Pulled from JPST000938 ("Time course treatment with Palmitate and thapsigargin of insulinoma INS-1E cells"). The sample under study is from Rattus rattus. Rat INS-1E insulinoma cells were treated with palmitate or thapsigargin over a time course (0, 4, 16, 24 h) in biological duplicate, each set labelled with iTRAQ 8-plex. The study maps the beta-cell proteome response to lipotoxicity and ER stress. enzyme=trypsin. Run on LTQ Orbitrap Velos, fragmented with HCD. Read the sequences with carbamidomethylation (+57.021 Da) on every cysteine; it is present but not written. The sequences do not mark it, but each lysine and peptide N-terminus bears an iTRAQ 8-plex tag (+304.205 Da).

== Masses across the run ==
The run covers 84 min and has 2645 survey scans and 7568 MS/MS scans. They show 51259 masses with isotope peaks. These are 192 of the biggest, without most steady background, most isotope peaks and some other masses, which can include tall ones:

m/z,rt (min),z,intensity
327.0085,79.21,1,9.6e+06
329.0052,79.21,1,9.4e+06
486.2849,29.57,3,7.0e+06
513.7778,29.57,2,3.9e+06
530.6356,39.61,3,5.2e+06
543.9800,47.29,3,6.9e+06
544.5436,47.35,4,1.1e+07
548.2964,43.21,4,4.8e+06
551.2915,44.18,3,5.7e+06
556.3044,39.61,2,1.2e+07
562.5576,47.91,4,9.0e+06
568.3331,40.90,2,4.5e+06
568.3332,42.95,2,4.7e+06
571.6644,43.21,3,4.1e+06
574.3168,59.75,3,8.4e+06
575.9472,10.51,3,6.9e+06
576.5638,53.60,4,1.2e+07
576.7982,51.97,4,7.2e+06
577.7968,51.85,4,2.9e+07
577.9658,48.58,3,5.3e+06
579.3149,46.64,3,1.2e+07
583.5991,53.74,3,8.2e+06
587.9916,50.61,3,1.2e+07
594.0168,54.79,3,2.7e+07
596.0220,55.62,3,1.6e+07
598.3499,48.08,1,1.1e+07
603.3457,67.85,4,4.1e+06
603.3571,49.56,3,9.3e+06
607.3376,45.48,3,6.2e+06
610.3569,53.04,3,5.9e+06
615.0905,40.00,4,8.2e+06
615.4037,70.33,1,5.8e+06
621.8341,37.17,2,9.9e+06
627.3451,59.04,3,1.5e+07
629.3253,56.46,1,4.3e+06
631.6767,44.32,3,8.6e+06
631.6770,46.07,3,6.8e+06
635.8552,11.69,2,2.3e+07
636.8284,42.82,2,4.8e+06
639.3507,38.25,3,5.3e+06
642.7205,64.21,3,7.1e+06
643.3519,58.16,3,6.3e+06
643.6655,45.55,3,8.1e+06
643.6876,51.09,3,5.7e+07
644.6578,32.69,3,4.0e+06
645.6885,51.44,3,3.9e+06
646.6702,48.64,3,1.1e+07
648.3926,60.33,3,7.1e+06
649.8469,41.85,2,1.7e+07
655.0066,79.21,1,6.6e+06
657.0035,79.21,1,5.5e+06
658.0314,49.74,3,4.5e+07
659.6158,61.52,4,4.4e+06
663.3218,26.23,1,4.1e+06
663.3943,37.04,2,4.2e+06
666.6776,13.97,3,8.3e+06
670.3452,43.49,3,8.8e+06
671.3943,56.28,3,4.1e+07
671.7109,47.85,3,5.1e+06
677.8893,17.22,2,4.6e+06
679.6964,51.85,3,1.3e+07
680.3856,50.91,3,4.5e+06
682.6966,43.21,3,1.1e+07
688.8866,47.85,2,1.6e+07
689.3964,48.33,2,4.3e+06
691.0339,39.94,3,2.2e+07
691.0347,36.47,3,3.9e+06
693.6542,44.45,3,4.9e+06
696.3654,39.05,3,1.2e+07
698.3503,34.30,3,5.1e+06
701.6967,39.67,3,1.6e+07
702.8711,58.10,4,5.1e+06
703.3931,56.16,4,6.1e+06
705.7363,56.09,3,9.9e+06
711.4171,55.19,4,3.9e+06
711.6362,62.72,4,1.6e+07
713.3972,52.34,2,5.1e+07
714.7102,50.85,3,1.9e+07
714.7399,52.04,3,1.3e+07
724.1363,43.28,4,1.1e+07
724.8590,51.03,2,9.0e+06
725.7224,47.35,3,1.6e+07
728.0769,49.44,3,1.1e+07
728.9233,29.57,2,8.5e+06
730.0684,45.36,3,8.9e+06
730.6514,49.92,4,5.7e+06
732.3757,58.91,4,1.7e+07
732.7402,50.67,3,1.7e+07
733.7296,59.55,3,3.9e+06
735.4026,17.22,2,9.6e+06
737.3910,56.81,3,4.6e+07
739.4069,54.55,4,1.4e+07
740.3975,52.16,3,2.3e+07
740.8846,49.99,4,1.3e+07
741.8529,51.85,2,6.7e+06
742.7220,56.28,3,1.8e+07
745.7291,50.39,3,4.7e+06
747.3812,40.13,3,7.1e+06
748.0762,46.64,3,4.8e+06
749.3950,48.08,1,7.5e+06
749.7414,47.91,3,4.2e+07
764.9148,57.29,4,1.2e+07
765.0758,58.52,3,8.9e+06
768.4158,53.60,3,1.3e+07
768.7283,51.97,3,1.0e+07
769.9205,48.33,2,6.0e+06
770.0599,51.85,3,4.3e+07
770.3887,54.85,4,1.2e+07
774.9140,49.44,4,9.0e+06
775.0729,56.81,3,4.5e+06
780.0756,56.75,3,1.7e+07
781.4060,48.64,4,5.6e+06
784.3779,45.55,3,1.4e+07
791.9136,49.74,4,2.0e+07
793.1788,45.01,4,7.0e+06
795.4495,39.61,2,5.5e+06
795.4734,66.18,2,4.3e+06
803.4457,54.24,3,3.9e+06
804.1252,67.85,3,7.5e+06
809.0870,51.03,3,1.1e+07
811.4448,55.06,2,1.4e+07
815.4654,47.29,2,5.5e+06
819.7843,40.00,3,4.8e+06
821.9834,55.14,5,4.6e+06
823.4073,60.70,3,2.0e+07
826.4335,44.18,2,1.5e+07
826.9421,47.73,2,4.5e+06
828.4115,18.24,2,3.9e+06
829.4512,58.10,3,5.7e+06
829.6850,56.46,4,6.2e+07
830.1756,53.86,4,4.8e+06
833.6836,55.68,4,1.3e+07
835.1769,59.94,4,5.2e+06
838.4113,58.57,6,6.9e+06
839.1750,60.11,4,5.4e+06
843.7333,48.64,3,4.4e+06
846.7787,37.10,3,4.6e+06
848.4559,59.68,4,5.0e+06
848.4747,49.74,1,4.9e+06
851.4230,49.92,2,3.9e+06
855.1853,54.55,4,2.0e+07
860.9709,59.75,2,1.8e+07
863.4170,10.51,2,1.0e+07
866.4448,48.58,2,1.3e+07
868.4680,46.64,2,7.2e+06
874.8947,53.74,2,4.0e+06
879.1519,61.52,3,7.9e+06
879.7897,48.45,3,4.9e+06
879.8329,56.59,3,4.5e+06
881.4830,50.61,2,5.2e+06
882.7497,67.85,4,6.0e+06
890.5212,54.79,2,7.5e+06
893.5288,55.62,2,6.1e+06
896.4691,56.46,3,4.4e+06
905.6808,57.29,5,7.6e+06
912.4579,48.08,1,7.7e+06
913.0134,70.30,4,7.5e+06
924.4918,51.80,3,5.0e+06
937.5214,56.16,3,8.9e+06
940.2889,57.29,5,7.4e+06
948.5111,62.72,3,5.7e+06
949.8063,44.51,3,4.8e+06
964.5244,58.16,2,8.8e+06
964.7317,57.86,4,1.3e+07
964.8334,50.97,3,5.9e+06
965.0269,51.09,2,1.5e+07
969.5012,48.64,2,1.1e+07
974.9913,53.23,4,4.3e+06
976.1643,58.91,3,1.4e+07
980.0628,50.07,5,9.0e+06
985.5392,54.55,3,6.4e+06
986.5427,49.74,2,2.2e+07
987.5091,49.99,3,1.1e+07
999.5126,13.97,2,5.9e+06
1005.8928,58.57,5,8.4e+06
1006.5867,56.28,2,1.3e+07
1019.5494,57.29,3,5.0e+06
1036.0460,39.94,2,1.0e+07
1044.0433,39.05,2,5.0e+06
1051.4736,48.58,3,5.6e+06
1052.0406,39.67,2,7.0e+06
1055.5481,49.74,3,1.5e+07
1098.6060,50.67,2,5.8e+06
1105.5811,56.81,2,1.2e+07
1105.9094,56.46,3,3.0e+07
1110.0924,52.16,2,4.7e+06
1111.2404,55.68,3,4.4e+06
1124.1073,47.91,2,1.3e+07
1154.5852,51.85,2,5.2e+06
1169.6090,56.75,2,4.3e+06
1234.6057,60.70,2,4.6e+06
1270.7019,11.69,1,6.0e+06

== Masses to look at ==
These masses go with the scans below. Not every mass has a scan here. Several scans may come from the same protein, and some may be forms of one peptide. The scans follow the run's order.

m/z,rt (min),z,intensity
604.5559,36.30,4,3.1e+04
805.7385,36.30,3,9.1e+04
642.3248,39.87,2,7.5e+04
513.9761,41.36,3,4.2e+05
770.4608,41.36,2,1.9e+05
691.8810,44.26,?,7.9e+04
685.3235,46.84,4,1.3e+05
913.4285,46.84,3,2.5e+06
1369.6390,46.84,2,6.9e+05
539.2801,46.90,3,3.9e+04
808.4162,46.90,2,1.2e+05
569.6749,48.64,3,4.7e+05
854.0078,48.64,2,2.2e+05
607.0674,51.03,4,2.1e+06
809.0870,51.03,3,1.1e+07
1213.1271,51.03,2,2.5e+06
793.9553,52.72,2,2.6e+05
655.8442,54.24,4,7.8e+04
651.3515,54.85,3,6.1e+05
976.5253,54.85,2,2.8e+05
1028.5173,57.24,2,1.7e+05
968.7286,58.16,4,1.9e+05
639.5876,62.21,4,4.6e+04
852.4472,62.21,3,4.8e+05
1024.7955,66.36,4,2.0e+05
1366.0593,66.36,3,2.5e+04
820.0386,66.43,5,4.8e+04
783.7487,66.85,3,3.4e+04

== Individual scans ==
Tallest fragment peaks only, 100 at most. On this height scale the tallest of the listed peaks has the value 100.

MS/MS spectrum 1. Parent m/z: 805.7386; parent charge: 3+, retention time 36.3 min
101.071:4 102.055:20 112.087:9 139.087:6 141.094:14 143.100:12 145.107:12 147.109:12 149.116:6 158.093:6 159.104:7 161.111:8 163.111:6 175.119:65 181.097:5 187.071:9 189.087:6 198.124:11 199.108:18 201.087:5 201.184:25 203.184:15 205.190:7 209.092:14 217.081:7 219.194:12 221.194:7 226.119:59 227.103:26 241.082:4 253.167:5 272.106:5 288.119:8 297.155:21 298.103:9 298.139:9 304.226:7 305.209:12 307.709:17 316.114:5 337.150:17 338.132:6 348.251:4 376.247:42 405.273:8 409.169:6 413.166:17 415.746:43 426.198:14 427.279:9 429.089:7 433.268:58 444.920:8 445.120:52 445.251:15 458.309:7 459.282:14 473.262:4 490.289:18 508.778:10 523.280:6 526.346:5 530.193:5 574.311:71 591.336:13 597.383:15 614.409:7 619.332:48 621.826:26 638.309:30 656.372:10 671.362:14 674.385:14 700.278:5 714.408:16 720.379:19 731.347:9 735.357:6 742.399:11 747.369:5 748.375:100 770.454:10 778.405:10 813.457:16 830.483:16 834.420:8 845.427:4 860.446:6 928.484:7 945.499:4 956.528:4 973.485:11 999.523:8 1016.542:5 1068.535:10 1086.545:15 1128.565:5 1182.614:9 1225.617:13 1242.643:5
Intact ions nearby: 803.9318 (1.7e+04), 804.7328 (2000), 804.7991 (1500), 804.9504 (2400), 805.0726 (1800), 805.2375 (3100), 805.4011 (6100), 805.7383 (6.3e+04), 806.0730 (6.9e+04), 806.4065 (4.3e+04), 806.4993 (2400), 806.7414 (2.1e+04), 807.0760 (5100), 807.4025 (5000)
Peptide candidates:
1. QGEEPQAEPEADSEAVLRR 99%
Ions assigned: {"imm. Q": 101.071, "imm. E": 102.055, "imm. R-NH3": 112.087, "y1-NH3": 158.093, "y1": 175.119, "internal SEA": 288.119, "internal PQA": 297.155, "internal GEE-H2O": 298.103, "internal AEP": 298.139, "whole tag": 305.209, "y5²⁺": 307.709, "internal GEE": 316.114, "a1": 405.273, "internal GEEP": 413.166, "y7²⁺": 415.746, "internal EPQA": 426.198, "y3-NH3": 427.279, "b1": 433.268, "y8²⁺": 473.262, "b2": 490.289, "y9²⁺": 508.778, "y4-NH3": 526.346, "a3": 591.336, "y5-NH3": 597.383, "y5": 614.409, "b3": 619.332, "y11²⁺": 621.826, "a4": 720.379, "b4-NH3": 731.347, "b4": 748.375, "y7-NH3": 813.457, "y7": 830.483, "y15²⁺": 834.420, "b5": 845.427, "y8-NH3": 928.484, "y8": 945.499, "b6": 973.485, "y9-NH3": 999.523, "y9": 1016.542, "y10-NH3": 1128.565, "y11-NH3": 1225.617, "y11": 1242.643}

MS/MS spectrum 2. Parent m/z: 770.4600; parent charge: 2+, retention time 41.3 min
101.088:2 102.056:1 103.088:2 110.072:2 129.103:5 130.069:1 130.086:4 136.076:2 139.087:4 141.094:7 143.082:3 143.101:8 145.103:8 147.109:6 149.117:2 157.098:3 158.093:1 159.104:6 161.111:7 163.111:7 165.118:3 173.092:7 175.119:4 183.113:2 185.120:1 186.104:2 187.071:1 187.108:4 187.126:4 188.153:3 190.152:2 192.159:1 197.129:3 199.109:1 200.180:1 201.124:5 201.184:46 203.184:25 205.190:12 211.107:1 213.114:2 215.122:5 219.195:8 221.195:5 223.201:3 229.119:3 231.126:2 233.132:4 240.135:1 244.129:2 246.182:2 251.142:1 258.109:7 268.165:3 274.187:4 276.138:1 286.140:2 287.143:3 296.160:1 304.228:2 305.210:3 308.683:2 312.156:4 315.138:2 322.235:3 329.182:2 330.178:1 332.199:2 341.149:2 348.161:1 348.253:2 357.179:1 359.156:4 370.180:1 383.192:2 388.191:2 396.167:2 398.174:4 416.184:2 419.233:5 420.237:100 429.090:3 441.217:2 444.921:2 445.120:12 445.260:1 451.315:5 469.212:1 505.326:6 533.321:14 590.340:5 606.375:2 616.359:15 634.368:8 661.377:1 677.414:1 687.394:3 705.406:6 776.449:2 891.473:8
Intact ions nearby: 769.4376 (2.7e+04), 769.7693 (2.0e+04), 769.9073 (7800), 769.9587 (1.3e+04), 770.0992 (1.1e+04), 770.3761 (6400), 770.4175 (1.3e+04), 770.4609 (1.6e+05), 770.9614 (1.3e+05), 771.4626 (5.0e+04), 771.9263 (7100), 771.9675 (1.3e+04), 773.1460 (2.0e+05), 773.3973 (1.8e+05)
Peptide candidates:
1. DLTAADVVK 99%
Ions assigned: {"internal TAA": 244.129, "internal AAD": 258.109, "internal ADV": 286.140, "whole tag": 305.210, "internal AADV": 357.179, "internal TAAD": 359.156, "b1": 420.237, "y1": 451.315, "a2": 505.326, "b2": 533.321, "a3": 606.375, "b3-H2O": 616.359, "b3": 634.368, "a4": 677.414, "b4-H2O": 687.394, "b4": 705.406, "b5": 776.449, "b6": 891.473}

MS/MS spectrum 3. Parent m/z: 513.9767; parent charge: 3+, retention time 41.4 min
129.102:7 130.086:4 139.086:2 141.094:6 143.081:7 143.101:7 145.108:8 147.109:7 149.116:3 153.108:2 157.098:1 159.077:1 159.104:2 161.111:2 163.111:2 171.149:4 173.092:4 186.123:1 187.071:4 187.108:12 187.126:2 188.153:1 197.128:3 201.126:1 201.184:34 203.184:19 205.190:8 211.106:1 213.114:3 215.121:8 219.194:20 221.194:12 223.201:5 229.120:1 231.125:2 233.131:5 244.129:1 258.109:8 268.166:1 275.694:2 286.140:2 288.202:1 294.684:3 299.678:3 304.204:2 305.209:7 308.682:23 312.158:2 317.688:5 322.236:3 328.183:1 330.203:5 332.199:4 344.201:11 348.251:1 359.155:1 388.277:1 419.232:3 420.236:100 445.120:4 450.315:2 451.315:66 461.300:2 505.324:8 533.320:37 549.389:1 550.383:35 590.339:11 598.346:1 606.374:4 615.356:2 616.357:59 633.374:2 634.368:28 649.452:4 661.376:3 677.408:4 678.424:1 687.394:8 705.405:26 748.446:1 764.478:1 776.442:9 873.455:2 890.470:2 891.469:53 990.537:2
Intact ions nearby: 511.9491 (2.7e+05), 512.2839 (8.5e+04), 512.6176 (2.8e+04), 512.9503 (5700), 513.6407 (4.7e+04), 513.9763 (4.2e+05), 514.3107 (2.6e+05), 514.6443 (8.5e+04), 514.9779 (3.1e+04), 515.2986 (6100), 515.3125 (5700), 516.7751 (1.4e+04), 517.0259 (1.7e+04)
Same neutral mass as scan 2, in a different charge state and at about the same time. Shared peaks include scan 2's b1, b2, b3, b4, b5, b6 and y1.
Peptide candidates:
1. DLTAADVVK 99%
Ions assigned: {"internal AA": 143.081, "internal AD-CO": 159.077, "internal TA": 173.092, "internal AD": 187.071, "internal TAA": 244.129, "internal AAD": 258.109, "y2²⁺": 275.694, "internal ADV": 286.140, "whole tag": 305.209, "internal TAAD": 359.155, "b1": 420.236, "y1": 451.315, "a2": 505.324, "b2": 533.320, "y2": 550.383, "a3": 606.374, "b3-H2O": 616.357, "b3": 634.368, "y3": 649.452, "a4": 677.408, "b4-H2O": 687.394, "b4": 705.405, "a5": 748.446, "y4": 764.478, "b5": 776.442, "b6-H2O": 873.455, "b6": 891.469, "b7": 990.537}

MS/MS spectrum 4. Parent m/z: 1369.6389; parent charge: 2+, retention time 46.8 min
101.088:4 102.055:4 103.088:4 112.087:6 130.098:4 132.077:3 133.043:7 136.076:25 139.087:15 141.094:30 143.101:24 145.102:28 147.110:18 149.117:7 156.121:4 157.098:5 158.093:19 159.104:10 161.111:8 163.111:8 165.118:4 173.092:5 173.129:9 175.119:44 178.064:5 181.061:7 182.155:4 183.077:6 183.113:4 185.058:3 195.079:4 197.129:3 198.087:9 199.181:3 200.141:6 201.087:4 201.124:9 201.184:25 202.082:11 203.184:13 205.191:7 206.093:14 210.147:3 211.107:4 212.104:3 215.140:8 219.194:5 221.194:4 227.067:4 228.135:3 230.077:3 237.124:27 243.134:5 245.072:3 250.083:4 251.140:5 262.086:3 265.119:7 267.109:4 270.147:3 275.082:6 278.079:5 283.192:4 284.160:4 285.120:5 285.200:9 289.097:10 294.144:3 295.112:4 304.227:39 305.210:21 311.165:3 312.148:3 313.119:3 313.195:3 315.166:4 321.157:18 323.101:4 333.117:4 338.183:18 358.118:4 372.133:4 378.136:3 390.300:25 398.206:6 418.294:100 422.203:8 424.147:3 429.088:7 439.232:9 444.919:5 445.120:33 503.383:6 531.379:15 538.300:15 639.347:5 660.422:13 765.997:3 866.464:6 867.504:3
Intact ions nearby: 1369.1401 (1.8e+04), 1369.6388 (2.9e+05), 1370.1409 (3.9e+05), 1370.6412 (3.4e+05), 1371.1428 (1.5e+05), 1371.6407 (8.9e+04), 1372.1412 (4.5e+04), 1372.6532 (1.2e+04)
Peptide candidates:
1. LIEAEDNM(ox)NCQM(ox)SNITVTYR 90%
Ions assigned: {"imm. E": 102.055, "imm. R-NH3": 112.087, "imm. C(cam)": 133.043, "imm. Y": 136.076, "y1-NH3": 158.093, "y1": 175.119, "whole tag": 305.210, "internal SNI": 315.166, "y2-NH3": 321.157, "y2": 338.183, "a1": 390.300, "b1": 418.294, "y3-NH3": 422.203, "y3": 439.232, "a2": 503.383, "b2": 531.379, "y4": 538.300, "y5": 639.347, "b3": 660.422, "y7": 866.464}

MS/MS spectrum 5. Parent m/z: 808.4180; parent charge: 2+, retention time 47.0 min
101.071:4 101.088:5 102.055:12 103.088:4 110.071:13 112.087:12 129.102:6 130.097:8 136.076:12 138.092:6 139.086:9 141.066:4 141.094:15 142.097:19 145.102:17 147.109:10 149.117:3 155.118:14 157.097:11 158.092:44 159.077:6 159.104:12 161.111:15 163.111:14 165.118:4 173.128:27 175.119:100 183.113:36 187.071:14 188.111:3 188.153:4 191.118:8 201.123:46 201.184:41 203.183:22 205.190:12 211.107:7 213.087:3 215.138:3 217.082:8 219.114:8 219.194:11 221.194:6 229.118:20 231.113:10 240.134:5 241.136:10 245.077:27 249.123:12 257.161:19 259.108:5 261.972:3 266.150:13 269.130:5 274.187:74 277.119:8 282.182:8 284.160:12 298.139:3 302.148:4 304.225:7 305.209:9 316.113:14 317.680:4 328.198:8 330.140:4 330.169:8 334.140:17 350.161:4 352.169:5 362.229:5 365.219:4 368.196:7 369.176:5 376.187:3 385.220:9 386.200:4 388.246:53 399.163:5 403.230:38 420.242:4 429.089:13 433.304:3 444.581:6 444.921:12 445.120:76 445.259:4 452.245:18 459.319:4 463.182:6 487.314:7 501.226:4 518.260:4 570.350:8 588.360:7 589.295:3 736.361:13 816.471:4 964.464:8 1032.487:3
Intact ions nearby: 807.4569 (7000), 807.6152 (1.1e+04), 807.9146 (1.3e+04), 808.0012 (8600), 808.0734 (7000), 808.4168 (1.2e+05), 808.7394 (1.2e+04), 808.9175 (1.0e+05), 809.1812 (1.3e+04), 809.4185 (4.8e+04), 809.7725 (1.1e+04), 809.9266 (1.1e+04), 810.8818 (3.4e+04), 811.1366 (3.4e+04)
Peptide candidates:
1. M(ox)VTVEFADEVR 99%
Ions assigned: {"imm. E": 102.055, "imm. R-NH3": 112.087, "y1-NH3": 158.092, "y1": 175.119, "y2-NH3": 257.161, "y2": 274.187, "whole tag": 305.209, "internal ADE": 316.113, "internal TVE": 330.169, "internal FAD": 334.140, "internal VEF": 376.187, "y3-H2O": 385.220, "y3-NH3": 386.200, "y3": 403.230, "b1": 452.245, "internal EFAD": 463.182, "b2-CH4SO": 487.314, "y4-NH3": 501.226, "y4": 518.260, "b3-CH4SO": 588.360, "y5": 589.295, "y6": 736.361, "b5-CH4SO": 816.471, "y8": 964.464}

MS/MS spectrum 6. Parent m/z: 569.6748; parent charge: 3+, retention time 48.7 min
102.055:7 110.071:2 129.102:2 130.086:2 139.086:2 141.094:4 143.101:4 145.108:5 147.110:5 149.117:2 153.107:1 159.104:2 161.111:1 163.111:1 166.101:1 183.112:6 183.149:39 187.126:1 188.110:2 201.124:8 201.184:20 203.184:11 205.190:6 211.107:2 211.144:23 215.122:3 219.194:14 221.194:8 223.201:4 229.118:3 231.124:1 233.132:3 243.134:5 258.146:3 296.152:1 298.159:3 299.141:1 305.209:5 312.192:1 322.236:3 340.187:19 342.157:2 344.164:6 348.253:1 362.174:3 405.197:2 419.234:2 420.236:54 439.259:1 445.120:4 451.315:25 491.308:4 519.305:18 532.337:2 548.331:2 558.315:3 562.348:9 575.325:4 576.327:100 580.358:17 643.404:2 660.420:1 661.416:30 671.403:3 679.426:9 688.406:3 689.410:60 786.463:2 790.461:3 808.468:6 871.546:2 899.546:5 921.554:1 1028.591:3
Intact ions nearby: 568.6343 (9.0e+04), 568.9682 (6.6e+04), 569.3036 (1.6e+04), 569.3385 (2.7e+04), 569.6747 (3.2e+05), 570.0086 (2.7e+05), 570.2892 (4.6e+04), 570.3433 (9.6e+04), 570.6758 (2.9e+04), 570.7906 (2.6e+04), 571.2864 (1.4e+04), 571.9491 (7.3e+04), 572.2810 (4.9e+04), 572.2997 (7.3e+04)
Peptide candidates:
1. DVGLPLEVEK 99%
Ions assigned: {"imm. E": 102.055, "internal LP-CO": 183.149, "internal EV-CO": 201.124, "internal EV-H2O": 211.107, "internal LP": 211.144, "internal EV": 229.118, "internal LE": 243.134, "whole tag": 305.209, "internal PLE": 340.187, "b1": 420.236, "internal PLEV": 439.259, "y1": 451.315, "a2": 491.308, "b2": 519.305, "a3": 548.331, "b3-H2O": 558.315, "y2-H2O": 562.348, "b3": 576.327, "y2": 580.358, "y3-H2O": 661.416, "b4-H2O": 671.403, "y3": 679.426, "b4": 689.410, "b5": 786.463, "y4-H2O": 790.461, "y4": 808.468, "a6": 871.546, "b6": 899.546, "y5": 921.554, "b7": 1028.591}

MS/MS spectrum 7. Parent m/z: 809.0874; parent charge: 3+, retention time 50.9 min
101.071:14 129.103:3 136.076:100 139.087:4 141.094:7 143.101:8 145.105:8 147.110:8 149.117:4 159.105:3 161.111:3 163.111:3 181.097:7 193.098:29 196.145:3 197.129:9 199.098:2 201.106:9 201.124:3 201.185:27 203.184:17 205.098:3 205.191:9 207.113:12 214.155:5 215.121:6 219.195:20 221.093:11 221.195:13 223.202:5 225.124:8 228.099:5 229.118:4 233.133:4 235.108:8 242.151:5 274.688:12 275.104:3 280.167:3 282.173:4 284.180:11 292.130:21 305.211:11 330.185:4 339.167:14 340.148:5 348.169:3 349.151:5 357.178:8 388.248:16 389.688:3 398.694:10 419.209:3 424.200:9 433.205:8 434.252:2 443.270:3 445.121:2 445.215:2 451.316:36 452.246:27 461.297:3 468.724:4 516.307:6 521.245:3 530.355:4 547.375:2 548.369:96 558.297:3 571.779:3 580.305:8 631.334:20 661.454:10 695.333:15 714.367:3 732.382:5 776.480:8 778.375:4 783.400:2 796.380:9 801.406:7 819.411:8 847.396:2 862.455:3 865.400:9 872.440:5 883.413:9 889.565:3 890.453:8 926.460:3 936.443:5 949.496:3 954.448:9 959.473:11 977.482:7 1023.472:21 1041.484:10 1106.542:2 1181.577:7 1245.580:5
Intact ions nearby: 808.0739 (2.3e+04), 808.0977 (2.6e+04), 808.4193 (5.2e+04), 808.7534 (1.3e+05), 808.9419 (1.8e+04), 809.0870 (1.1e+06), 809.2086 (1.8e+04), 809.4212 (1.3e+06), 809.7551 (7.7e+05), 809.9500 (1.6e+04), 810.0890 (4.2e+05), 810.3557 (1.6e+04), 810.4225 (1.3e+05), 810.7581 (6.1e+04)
Peptide candidates:
1. M(ox)QDTSASFGYQLDLPK 99%
Ions assigned: {"imm. Q": 101.071, "imm. Y": 136.076, "internal GY-CO": 193.098, "internal LD-CO": 201.124, "internal FG": 205.098, "internal SF-CO": 207.113, "internal QL-CO": 214.155, "internal GY": 221.093, "internal LD": 229.118, "internal SF": 235.108, "internal QL": 242.151, "y2²⁺": 274.688, "internal YQ": 292.130, "whole tag": 305.211, "internal GYQ": 349.151, "internal QLD": 357.178, "y1": 451.316, "b1": 452.246, "b2-CH4SO": 516.307, "y2-H2O": 530.355, "y2": 548.369, "b2": 580.305, "b3-CH4SO": 631.334, "y3": 661.454, "b3": 695.333, "b4-CH4SO": 732.382, "y4": 776.480, "b4-H2O": 778.375, "b4": 796.380, "b5-CH4SO": 819.411, "b5-H2O": 865.400, "b5": 883.413, "y5": 889.565, "b6-CH4SO": 890.453, "a6": 926.460, "b6-H2O": 936.443, "b6": 954.448, "b7-CH4SO": 977.482, "b7-H2O": 1023.472, "b7": 1041.484, "b9-CH4SO": 1181.577, "b9": 1245.580}

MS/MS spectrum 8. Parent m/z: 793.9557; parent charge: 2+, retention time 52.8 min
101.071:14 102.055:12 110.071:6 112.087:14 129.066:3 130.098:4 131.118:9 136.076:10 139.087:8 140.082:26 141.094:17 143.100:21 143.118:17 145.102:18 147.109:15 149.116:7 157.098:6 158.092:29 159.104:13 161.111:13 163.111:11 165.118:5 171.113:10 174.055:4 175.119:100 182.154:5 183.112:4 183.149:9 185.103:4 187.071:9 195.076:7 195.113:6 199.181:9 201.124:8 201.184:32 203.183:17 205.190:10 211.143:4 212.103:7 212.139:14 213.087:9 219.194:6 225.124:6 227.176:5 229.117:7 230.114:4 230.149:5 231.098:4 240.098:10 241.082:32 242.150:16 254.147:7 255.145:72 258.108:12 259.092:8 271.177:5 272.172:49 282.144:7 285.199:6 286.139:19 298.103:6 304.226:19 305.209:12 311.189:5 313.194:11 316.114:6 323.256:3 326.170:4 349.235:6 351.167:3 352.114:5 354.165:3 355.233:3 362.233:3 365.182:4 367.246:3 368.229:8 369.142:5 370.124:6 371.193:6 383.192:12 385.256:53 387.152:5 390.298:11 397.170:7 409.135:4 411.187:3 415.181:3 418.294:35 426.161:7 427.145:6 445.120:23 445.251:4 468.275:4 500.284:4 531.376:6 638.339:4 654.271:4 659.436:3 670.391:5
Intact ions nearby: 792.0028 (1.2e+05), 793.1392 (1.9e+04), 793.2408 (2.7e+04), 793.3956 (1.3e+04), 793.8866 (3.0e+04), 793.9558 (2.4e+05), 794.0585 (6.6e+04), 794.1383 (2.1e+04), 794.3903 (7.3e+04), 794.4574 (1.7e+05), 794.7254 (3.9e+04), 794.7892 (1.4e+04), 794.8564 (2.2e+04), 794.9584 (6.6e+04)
Peptide candidates:
1. ILQEEGIDLPR 99%
Ions assigned: {"imm. Q": 101.071, "imm. E": 102.055, "imm. R-NH3": 112.087, "y1-NH3": 158.092, "y1": 175.119, "y2-NH3": 255.145, "y2": 272.172, "internal GID": 286.139, "internal EEG-H2O": 298.103, "whole tag": 305.209, "internal EEG": 316.114, "internal DLP": 326.170, "y3-H2O": 367.246, "y3-NH3": 368.229, "internal QEE-H2O": 369.142, "internal LQE": 371.193, "y3": 385.256, "internal QEE": 387.152, "a1": 390.298, "internal EGID": 415.181, "b1": 418.294, "y4": 500.284, "b2": 531.376, "b3": 659.436, "y6": 670.391}

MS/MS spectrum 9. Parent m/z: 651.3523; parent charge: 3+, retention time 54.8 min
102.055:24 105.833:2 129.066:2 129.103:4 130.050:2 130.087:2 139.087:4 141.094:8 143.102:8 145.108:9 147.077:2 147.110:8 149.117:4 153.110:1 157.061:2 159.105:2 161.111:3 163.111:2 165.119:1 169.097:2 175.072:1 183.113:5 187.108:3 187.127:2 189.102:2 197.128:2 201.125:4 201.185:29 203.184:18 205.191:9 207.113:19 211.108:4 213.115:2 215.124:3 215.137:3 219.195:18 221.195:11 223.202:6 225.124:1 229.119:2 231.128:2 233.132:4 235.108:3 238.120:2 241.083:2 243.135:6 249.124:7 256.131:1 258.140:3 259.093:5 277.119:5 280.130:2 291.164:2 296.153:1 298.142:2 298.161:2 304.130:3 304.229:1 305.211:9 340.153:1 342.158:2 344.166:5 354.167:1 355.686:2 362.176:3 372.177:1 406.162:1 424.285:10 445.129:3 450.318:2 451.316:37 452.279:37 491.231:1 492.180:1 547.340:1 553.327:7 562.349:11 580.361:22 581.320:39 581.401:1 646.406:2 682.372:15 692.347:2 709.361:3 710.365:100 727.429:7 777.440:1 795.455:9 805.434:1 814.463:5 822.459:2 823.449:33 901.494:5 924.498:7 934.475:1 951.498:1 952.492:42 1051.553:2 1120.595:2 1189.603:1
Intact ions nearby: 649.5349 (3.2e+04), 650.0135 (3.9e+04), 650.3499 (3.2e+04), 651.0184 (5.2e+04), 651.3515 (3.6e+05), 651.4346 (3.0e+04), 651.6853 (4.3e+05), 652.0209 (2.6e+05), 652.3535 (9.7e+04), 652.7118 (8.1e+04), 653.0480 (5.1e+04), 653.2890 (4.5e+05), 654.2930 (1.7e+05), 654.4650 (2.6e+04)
Peptide candidates:
1. FEELEVSSFEK 99%
Ions assigned: {"imm. E": 102.055, "internal SS-CO": 147.077, "internal SS-H2O": 157.061, "internal VS-H2O": 169.097, "internal SS": 175.072, "internal VS": 187.108, "internal EV-CO": 201.125, "internal SF-CO": 207.113, "internal EV-H2O": 211.108, "internal EL-CO": 215.137, "internal EL-H2O": 225.124, "internal EV": 229.119, "internal SF": 235.108, "internal EE-H2O": 241.083, "internal EL": 243.135, "internal FE-CO": 249.124, "internal EE": 259.093, "internal FE": 277.119, "whole tag": 305.211, "internal EEL-H2O": 354.167, "internal EEL": 372.177, "a1": 424.285, "y1": 451.316, "b1": 452.279, "a2": 553.327, "y2-H2O": 562.349, "y2": 580.361, "b2": 581.320, "a3": 682.372, "b3-H2O": 692.347, "b3": 710.365, "y3": 727.429, "a4": 795.455, "b4-H2O": 805.434, "y4": 814.463, "b4": 823.449, "y5": 901.494, "a5": 924.498, "b5-H2O": 934.475, "b5": 952.492, "b6": 1051.553, "b7-H2O": 1120.595}

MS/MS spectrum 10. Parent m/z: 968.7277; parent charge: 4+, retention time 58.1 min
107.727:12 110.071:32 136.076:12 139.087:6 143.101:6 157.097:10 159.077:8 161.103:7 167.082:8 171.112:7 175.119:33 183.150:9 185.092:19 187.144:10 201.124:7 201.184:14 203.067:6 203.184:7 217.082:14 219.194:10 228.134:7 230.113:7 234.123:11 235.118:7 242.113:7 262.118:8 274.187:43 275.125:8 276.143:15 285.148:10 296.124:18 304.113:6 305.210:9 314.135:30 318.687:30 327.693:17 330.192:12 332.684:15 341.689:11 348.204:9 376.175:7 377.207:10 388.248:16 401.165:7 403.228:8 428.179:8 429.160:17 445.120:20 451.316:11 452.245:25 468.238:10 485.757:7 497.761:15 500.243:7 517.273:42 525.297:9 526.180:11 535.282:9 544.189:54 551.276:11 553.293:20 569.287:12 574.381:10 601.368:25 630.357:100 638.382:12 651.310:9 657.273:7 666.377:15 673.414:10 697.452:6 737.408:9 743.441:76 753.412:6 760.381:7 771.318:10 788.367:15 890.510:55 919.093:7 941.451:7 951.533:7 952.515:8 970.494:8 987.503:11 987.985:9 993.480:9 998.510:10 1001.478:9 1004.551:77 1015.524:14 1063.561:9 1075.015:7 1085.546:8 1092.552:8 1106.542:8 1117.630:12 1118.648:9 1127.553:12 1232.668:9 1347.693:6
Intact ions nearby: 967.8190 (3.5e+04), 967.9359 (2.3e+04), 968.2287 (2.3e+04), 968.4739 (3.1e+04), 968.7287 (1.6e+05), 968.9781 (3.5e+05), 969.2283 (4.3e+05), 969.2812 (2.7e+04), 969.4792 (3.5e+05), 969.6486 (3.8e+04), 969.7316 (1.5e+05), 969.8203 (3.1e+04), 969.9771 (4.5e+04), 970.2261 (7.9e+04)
Peptide candidates:
1. M(diox)TIAGTTDSPTDVTHHPIPSEDDINFILNEVR 90%
Ions assigned: {"imm. H": 110.071, "y1": 175.119, "internal AGT": 230.113, "y2": 274.187, "internal PTD-H2O": 296.124, "internal TDS": 304.113, "whole tag": 305.210, "internal PTD": 314.135, "internal HPI": 348.204, "internal THH": 376.175, "internal TDSP": 401.165, "y3": 403.228, "internal PSED": 429.160, "b1": 468.238, "y4-NH3": 500.243, "y4": 517.273, "internal PSEDD": 544.189, "b2-H2O": 551.276, "b2": 569.287, "y5": 630.357, "internal PTDVTH": 651.310, "internal PSEDDI": 657.273, "y6": 743.441, "b4": 753.412, "y7": 890.510, "b23³⁺": 919.093, "b16²⁺": 1001.478, "y8": 1004.551, "b18²⁺": 1106.542, "y9": 1117.630, "y9 13C": 1118.648, "b8": 1127.553, "y10": 1232.668, "y11": 1347.693}

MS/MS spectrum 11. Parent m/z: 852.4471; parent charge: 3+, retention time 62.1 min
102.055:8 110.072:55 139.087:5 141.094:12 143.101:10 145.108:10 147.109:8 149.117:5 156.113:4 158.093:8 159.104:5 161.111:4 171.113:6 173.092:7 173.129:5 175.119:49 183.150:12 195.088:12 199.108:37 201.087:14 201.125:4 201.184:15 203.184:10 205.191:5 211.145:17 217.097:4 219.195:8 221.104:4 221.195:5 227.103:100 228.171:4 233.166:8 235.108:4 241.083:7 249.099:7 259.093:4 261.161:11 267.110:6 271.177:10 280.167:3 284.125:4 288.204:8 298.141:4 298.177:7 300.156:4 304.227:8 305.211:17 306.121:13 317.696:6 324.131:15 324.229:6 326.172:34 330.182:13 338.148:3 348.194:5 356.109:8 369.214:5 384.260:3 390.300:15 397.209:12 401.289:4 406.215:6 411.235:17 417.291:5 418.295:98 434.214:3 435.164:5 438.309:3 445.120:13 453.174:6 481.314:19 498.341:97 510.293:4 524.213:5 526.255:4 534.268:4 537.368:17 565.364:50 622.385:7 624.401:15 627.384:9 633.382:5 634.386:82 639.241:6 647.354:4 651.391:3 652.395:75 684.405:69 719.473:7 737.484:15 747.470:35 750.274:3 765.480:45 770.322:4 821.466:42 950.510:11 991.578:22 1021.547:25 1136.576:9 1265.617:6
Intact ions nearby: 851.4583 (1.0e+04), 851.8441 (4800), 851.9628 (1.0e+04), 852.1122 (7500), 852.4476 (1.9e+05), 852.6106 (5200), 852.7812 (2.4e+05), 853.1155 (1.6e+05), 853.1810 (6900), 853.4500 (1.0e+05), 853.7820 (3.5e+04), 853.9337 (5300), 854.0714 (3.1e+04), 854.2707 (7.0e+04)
Peptide candidates:
1. LFSIPEVAEEDAEHGEPLLR 99%
Ions assigned: {"imm. E": 102.055, "imm. H": 110.072, "y1-NH3": 158.093, "internal VA": 171.113, "internal AE-CO": 173.092, "internal SI-CO": 173.129, "y1": 175.119, "internal IP-CO": 183.150, "internal HG": 195.088, "internal PE-CO": 199.108, "internal AE": 201.087, "internal SI": 201.125, "internal IP": 211.145, "internal FS-H2O": 217.097, "internal PE": 227.103, "internal FS": 235.108, "internal EE-H2O": 241.083, "internal EH-H2O": 249.099, "internal EE": 259.093, "internal EH": 267.110, "y2-NH3": 271.177, "internal SIP-H2O": 280.167, "internal GEP": 284.125, "y2": 288.204, "internal SIP": 298.177, "internal EVA": 300.156, "whole tag": 305.211, "internal EHG-H2O": 306.121, "internal EHG": 324.131, "internal PLL": 324.229, "internal PEV": 326.172, "internal FSI-H2O": 330.182, "internal AEH": 338.148, "internal FSI": 348.194, "y3-NH3": 384.260, "a1": 390.300, "internal PEVA": 397.209, "y3": 401.289, "y7²⁺": 411.235, "b1": 418.295, "internal DAEH": 453.174, "y4-NH3": 481.314, "y4": 498.341, "internal PEVAE": 526.255, "a2": 537.368, "b2": 565.364, "a3": 624.401, "y5": 627.384, "b3-H2O": 634.386, "b3": 652.395, "y6": 684.405, "a4": 737.484, "b4-H2O": 747.470, "b4": 765.480, "y7": 821.466, "y8": 950.510, "b6": 991.578, "y9": 1021.547, "y10": 1136.576, "y11": 1265.617}

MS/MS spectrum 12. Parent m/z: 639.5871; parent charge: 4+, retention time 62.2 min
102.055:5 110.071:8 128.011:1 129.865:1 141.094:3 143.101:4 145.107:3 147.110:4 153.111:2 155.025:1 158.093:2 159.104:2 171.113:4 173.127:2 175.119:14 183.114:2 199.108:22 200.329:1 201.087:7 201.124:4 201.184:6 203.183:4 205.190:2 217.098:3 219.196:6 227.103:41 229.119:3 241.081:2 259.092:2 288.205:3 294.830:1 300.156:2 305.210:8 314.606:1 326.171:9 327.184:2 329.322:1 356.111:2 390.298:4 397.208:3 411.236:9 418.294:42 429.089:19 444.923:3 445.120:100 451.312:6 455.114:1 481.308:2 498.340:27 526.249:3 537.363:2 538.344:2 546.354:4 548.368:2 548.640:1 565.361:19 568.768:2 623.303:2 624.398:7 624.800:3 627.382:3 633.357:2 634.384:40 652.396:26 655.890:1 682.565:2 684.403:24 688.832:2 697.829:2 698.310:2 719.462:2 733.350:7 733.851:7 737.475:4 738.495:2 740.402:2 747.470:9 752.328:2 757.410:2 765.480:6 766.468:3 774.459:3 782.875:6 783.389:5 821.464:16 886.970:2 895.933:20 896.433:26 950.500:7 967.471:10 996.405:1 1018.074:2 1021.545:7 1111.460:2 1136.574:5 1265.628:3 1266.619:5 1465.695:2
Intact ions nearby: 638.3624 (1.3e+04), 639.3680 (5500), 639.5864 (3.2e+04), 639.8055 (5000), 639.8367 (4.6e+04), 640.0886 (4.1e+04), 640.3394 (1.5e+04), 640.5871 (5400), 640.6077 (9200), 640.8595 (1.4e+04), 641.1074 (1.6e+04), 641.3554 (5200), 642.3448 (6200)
Same neutral mass as scan 11, in a different charge state and at about the same time. The peaks in common include scan 11's y5, y6, y7, y7²⁺, y8, y9, y10 and y11.
Peptide candidates:
1. LFSIPEVAEEDAEHGEPLLR 99%
Ions assigned: {"imm. E": 102.055, "imm. H": 110.071, "y1-NH3": 158.093, "internal VA": 171.113, "internal SI-CO": 173.127, "y1": 175.119, "internal SI-H2O": 183.114, "internal PE-CO": 199.108, "internal AE": 201.087, "internal SI": 201.124, "internal PE": 227.103, "internal EV": 229.119, "internal EE-H2O": 241.081, "internal EE": 259.092, "y2": 288.205, "internal EVA": 300.156, "whole tag": 305.210, "internal PEV": 326.171, "a1": 390.298, "internal PEVA": 397.208, "y7²⁺": 411.236, "b1": 418.294, "y4-NH3": 481.308, "y4": 498.340, "internal PEVAE": 526.249, "a2": 537.363, "b2": 565.361, "a3": 624.398, "y11-NH3²⁺": 624.800, "y5": 627.382, "b3-H2O": 634.384, "b3": 652.396, "y6": 684.403, "y12-H2O²⁺": 688.832, "y12²⁺": 697.829, "y13²⁺": 733.350, "y13²⁺ 13C": 733.851, "b4-H2O": 747.470, "b4": 765.480, "y14²⁺": 782.875, "y14²⁺ 13C": 783.389, "y7": 821.464, "y16²⁺": 895.933, "y16²⁺ 13C": 896.433, "y8": 950.500, "y9": 1021.545, "y10": 1136.574, "y11": 1265.628, "y11 13C": 1266.619, "y13": 1465.695}

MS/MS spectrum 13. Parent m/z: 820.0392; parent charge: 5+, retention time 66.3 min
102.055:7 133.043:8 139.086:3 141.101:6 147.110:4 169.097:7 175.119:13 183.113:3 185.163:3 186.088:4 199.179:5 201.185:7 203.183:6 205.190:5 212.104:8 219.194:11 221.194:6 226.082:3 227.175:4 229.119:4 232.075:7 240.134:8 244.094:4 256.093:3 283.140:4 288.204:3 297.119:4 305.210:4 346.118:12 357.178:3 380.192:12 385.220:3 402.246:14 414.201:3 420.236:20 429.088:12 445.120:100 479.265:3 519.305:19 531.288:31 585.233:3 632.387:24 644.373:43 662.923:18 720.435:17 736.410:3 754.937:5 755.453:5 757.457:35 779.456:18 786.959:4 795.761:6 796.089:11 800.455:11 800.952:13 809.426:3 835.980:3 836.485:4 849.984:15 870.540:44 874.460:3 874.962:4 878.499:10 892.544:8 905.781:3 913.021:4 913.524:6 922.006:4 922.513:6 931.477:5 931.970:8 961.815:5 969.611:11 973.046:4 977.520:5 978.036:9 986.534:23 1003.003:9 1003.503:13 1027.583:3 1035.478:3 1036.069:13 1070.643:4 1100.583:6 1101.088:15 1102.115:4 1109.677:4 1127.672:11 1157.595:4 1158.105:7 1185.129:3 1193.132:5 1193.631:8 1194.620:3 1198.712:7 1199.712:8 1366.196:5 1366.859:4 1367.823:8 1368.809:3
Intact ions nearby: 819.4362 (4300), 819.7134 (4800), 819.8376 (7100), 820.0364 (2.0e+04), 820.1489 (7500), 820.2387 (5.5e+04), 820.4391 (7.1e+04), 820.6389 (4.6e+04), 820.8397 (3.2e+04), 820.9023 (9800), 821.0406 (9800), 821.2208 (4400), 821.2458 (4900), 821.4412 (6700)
Peptide candidates:
1. DVLFLKDCVGSEVENACANPAAGTVILLENLR 99%
Ions assigned: {"imm. E": 102.055, "imm. C(cam)": 133.043, "internal PA-CO": 141.101, "internal PA": 169.097, "y1": 175.119, "internal NA": 186.088, "internal IL-CO": 199.179, "internal NP": 212.104, "internal EN-H2O": 226.082, "internal IL": 227.175, "internal EV": 229.119, "internal AC": 232.075, "internal PAA": 240.134, "internal EN": 244.094, "internal ANP": 283.140, "y2": 288.204, "whole tag": 305.210, "internal NAC": 346.118, "internal LEN": 357.178, "y3-NH3": 385.220, "y3": 402.246, "internal VENA": 414.201, "b1": 420.236, "b2": 519.305, "y4": 531.288, "b3": 632.387, "y5": 644.373, "b6²⁺": 662.923, "b7²⁺": 720.435, "y6": 757.457, "b4": 779.456, "b8²⁺": 800.455, "b8²⁺ 13C": 800.952, "b9²⁺": 849.984, "y7": 870.540, "b10²⁺": 878.499, "b5": 892.544, "b11-H2O²⁺": 913.021, "b11-H2O²⁺ 13C": 913.524, "b11²⁺": 922.006, "b11²⁺ 13C": 922.513, "y8": 969.611, "b12-H2O²⁺": 977.520, "b12-NH3²⁺": 978.036, "b12²⁺": 986.534, "b13²⁺": 1036.069, "y9": 1070.643, "b14²⁺": 1100.583, "b14²⁺ 13C": 1101.088, "y10-H2O": 1109.677, "y10": 1127.672, "b15²⁺": 1157.595, "b15²⁺ 13C": 1158.105, "b16²⁺": 1193.132, "b16²⁺ 13C": 1193.631, "y11": 1198.712, "y11 13C": 1199.712}

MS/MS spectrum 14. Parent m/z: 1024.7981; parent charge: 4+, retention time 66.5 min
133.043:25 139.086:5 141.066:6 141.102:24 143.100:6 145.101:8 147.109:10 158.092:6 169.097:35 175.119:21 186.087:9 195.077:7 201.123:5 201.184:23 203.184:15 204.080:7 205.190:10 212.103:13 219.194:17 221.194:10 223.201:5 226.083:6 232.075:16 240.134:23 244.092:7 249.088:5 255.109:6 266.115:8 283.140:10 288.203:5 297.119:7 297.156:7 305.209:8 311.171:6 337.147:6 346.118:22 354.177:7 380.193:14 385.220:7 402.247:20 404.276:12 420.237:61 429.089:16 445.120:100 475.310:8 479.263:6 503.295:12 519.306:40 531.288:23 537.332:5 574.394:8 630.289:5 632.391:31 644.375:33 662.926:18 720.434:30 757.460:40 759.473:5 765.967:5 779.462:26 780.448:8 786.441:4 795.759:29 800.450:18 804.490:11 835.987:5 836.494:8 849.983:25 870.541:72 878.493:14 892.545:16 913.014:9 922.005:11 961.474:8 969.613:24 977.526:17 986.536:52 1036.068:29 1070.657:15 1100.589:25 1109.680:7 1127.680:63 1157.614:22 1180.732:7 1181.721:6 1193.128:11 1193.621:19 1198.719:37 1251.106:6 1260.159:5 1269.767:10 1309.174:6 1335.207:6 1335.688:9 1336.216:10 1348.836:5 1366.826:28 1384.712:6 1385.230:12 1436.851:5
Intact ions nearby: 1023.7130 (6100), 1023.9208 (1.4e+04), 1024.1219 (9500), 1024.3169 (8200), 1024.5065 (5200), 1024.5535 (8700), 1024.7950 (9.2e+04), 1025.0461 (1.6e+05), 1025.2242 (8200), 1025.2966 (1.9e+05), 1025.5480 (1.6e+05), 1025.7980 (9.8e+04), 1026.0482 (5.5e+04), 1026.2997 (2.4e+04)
Same neutral mass as scan 13, at another charge and at about the same time. Shared peaks include that scan's y4, y5, y6, y7, y8, y9, y10 and y11.
Peptide candidates:
1. DVLFLKDCVGSEVENACANPAAGTVILLENLR 99%
Ions assigned: {"imm. C(cam)": 133.043, "internal PA-CO": 141.102, "y1-NH3": 158.092, "internal PA": 169.097, "y1": 175.119, "internal NA": 186.087, "internal TV": 201.123, "internal AC-CO": 204.080, "internal NP": 212.103, "internal EN-H2O": 226.083, "internal AC": 232.075, "internal PAA": 240.134, "internal EN": 244.092, "internal ANP": 283.140, "y2": 288.203, "internal PAAG": 297.156, "whole tag": 305.209, "internal NAC": 346.118, "internal ANPA": 354.177, "y3-NH3": 385.220, "y3": 402.247, "b1": 420.237, "b2": 519.306, "y4": 531.288, "b3": 632.391, "y5": 644.375, "b6²⁺": 662.926, "b7²⁺": 720.434, "y6": 757.460, "b4": 779.462, "b8²⁺": 800.450, "b9²⁺": 849.983, "y7": 870.541, "b10²⁺": 878.493, "b5": 892.545, "b11-H2O²⁺": 913.014, "b11²⁺": 922.005, "y8": 969.613, "b12-H2O²⁺": 977.526, "b12²⁺": 986.536, "b13²⁺": 1036.068, "y9": 1070.657, "b14²⁺": 1100.589, "y10-H2O": 1109.680, "y10": 1127.680, "b15²⁺": 1157.614, "b16²⁺": 1193.128, "b16²⁺ 13C": 1193.621, "y11": 1198.719, "y12": 1269.767, "y13": 1366.826}

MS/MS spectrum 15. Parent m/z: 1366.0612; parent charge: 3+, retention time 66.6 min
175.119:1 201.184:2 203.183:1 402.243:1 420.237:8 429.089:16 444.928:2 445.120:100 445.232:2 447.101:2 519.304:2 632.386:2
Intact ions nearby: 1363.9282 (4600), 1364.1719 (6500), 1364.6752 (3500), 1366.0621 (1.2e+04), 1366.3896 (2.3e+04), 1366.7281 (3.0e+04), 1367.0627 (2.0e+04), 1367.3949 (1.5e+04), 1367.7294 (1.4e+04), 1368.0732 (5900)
Same neutral mass as scan 14, in a different charge state and at about the same time. The peaks in common include scan 14's b1, b2, b3, y1 and y3.
Peptide candidates:
1. DVLFLKDCVGSEVENACANPAAGTVILLENLR 60%
Ions assigned: {"y1": 175.119, "y3": 402.243, "b1": 420.237, "b2": 519.304, "b3": 632.386}

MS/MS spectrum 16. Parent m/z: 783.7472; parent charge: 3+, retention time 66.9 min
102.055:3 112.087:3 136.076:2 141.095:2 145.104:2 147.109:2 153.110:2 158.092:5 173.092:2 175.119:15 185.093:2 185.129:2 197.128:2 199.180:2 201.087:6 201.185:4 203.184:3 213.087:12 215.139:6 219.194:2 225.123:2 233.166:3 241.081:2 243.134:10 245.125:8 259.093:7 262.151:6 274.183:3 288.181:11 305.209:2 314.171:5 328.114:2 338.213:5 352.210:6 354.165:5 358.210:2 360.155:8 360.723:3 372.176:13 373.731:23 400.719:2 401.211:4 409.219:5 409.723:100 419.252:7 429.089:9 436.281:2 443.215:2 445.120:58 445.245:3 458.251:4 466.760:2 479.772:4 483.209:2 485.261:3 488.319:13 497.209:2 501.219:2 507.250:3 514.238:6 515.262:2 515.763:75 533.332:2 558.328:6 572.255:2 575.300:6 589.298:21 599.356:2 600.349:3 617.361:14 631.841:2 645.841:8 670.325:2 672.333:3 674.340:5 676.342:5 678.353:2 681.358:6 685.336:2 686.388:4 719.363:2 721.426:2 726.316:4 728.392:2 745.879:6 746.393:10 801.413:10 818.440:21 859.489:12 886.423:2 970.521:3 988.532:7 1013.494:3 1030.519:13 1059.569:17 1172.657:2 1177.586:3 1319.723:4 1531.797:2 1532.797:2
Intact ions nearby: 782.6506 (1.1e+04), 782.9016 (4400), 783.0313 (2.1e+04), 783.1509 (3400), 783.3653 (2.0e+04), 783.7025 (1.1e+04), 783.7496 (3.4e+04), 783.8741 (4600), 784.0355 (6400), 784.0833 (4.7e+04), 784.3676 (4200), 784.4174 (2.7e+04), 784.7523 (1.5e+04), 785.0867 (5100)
Peptide candidates:
1. NRQDPDFIAELEELISR 99%
Ions assigned: {"imm. E": 102.055, "imm. R-NH3": 112.087, "y1-NH3": 158.092, "internal AE-CO": 173.092, "y1": 175.119, "internal DP-CO": 185.093, "internal IA": 185.129, "internal AE": 201.087, "internal DP": 213.087, "internal EL-CO": 215.139, "internal EL-H2O": 225.123, "internal EE-H2O": 241.081, "internal EL": 243.134, "y2-NH3": 245.125, "internal EE": 259.093, "y2": 262.151, "b2²⁺": 288.181, "whole tag": 305.209, "internal IAE": 314.171, "internal DPD": 328.114, "b3²⁺": 352.210, "internal ELE-H2O": 354.165, "y3-NH3": 358.210, "internal PDF": 360.155, "internal ELE": 372.176, "b4-H2O²⁺": 400.719, "b4-NH3²⁺": 401.211, "b4²⁺": 409.723, "b1": 419.252, "internal AELE": 443.215, "b5²⁺": 458.251, "internal LEEL": 485.261, "y4": 488.319, "internal ELEE": 501.219, "b6-NH3²⁺": 507.250, "b6²⁺": 515.763, "b2-NH3": 558.328, "b7²⁺": 589.298, "y5-H2O": 599.356, "y5": 617.361, "b8²⁺": 645.841, "b9²⁺": 681.358, "b3-NH3": 686.388, "y6-H2O": 728.392, "b10²⁺": 745.879, "y6": 746.393, "b4-NH3": 801.413, "b4": 818.440, "y7": 859.489, "y8-H2O": 970.521, "y8": 988.532, "b6-NH3": 1013.494, "b6": 1030.519, "y9": 1059.569, "y10": 1172.657, "b7": 1177.586, "y11": 1319.723, "y13": 1531.797, "y13 13C": 1532.797}

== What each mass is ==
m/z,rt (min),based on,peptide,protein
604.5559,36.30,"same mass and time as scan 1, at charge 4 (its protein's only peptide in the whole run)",QGEEPQAEPEADSEAVLRR,Srrd (rests on one peptide)
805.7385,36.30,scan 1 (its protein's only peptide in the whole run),QGEEPQAEPEADSEAVLRR,Srrd (rests on one peptide)
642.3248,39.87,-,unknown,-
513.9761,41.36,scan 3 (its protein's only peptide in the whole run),DLTAADVVK,Ralbp1 (rests on one peptide)
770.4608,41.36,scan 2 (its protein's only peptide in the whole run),DLTAADVVK,Ralbp1 (rests on one peptide)
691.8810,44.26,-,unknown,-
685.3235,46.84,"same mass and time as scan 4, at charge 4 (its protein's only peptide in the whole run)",LIEAEDNM(ox)NCQM(ox)SNITVTYR,Snrpd3 (rests on one peptide)
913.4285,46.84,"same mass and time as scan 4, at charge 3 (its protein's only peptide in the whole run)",LIEAEDNM(ox)NCQM(ox)SNITVTYR,Snrpd3 (rests on one peptide)
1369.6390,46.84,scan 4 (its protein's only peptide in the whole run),LIEAEDNM(ox)NCQM(ox)SNITVTYR,Snrpd3 (rests on one peptide)
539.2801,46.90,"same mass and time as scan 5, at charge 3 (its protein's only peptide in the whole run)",M(ox)VTVEFADEVR,Fermt2 (rests on one peptide)
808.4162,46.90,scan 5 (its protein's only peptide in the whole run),M(ox)VTVEFADEVR,Fermt2 (rests on one peptide)
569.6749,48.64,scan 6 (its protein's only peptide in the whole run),DVGLPLEVEK,Krit1 (rests on one peptide)
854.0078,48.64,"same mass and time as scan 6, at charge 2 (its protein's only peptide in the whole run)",DVGLPLEVEK,Krit1 (rests on one peptide)
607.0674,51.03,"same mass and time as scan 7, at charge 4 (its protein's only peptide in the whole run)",M(ox)QDTSASFGYQLDLPK,Tomm40 (rests on one peptide)
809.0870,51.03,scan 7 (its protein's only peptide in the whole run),M(ox)QDTSASFGYQLDLPK,Tomm40 (rests on one peptide)
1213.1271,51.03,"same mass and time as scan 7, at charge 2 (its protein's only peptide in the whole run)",M(ox)QDTSASFGYQLDLPK,Tomm40 (rests on one peptide)
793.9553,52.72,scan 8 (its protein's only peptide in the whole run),ILQEEGIDLPR,Ppip5k1 (rests on one peptide)
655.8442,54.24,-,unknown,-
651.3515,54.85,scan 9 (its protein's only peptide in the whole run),FEELEVSSFEK,Kdsr (rests on one peptide)
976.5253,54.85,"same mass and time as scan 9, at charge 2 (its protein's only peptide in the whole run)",FEELEVSSFEK,Kdsr (rests on one peptide)
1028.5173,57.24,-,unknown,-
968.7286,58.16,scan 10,M(diox)TIAGTTDSPTDVTHHPIPSEDDINFILNEVR,Gpd2
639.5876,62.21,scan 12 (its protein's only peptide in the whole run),LFSIPEVAEEDAEHGEPLLR,Rimbp2 (rests on one peptide)
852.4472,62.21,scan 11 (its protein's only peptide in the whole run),LFSIPEVAEEDAEHGEPLLR,Rimbp2 (rests on one peptide)
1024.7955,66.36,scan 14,DVLFLKDCVGSEVENACANPAAGTVILLENLR,Pgk1
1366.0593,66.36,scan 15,DVLFLKDCVGSEVENACANPAAGTVILLENLR (uncertain),"Pgk1, if the peptide is right"
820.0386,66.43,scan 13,DVLFLKDCVGSEVENACANPAAGTVILLENLR,Pgk1
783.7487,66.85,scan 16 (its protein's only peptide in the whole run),NRQDPDFIAELEELISR,Ash1l (rests on one peptide)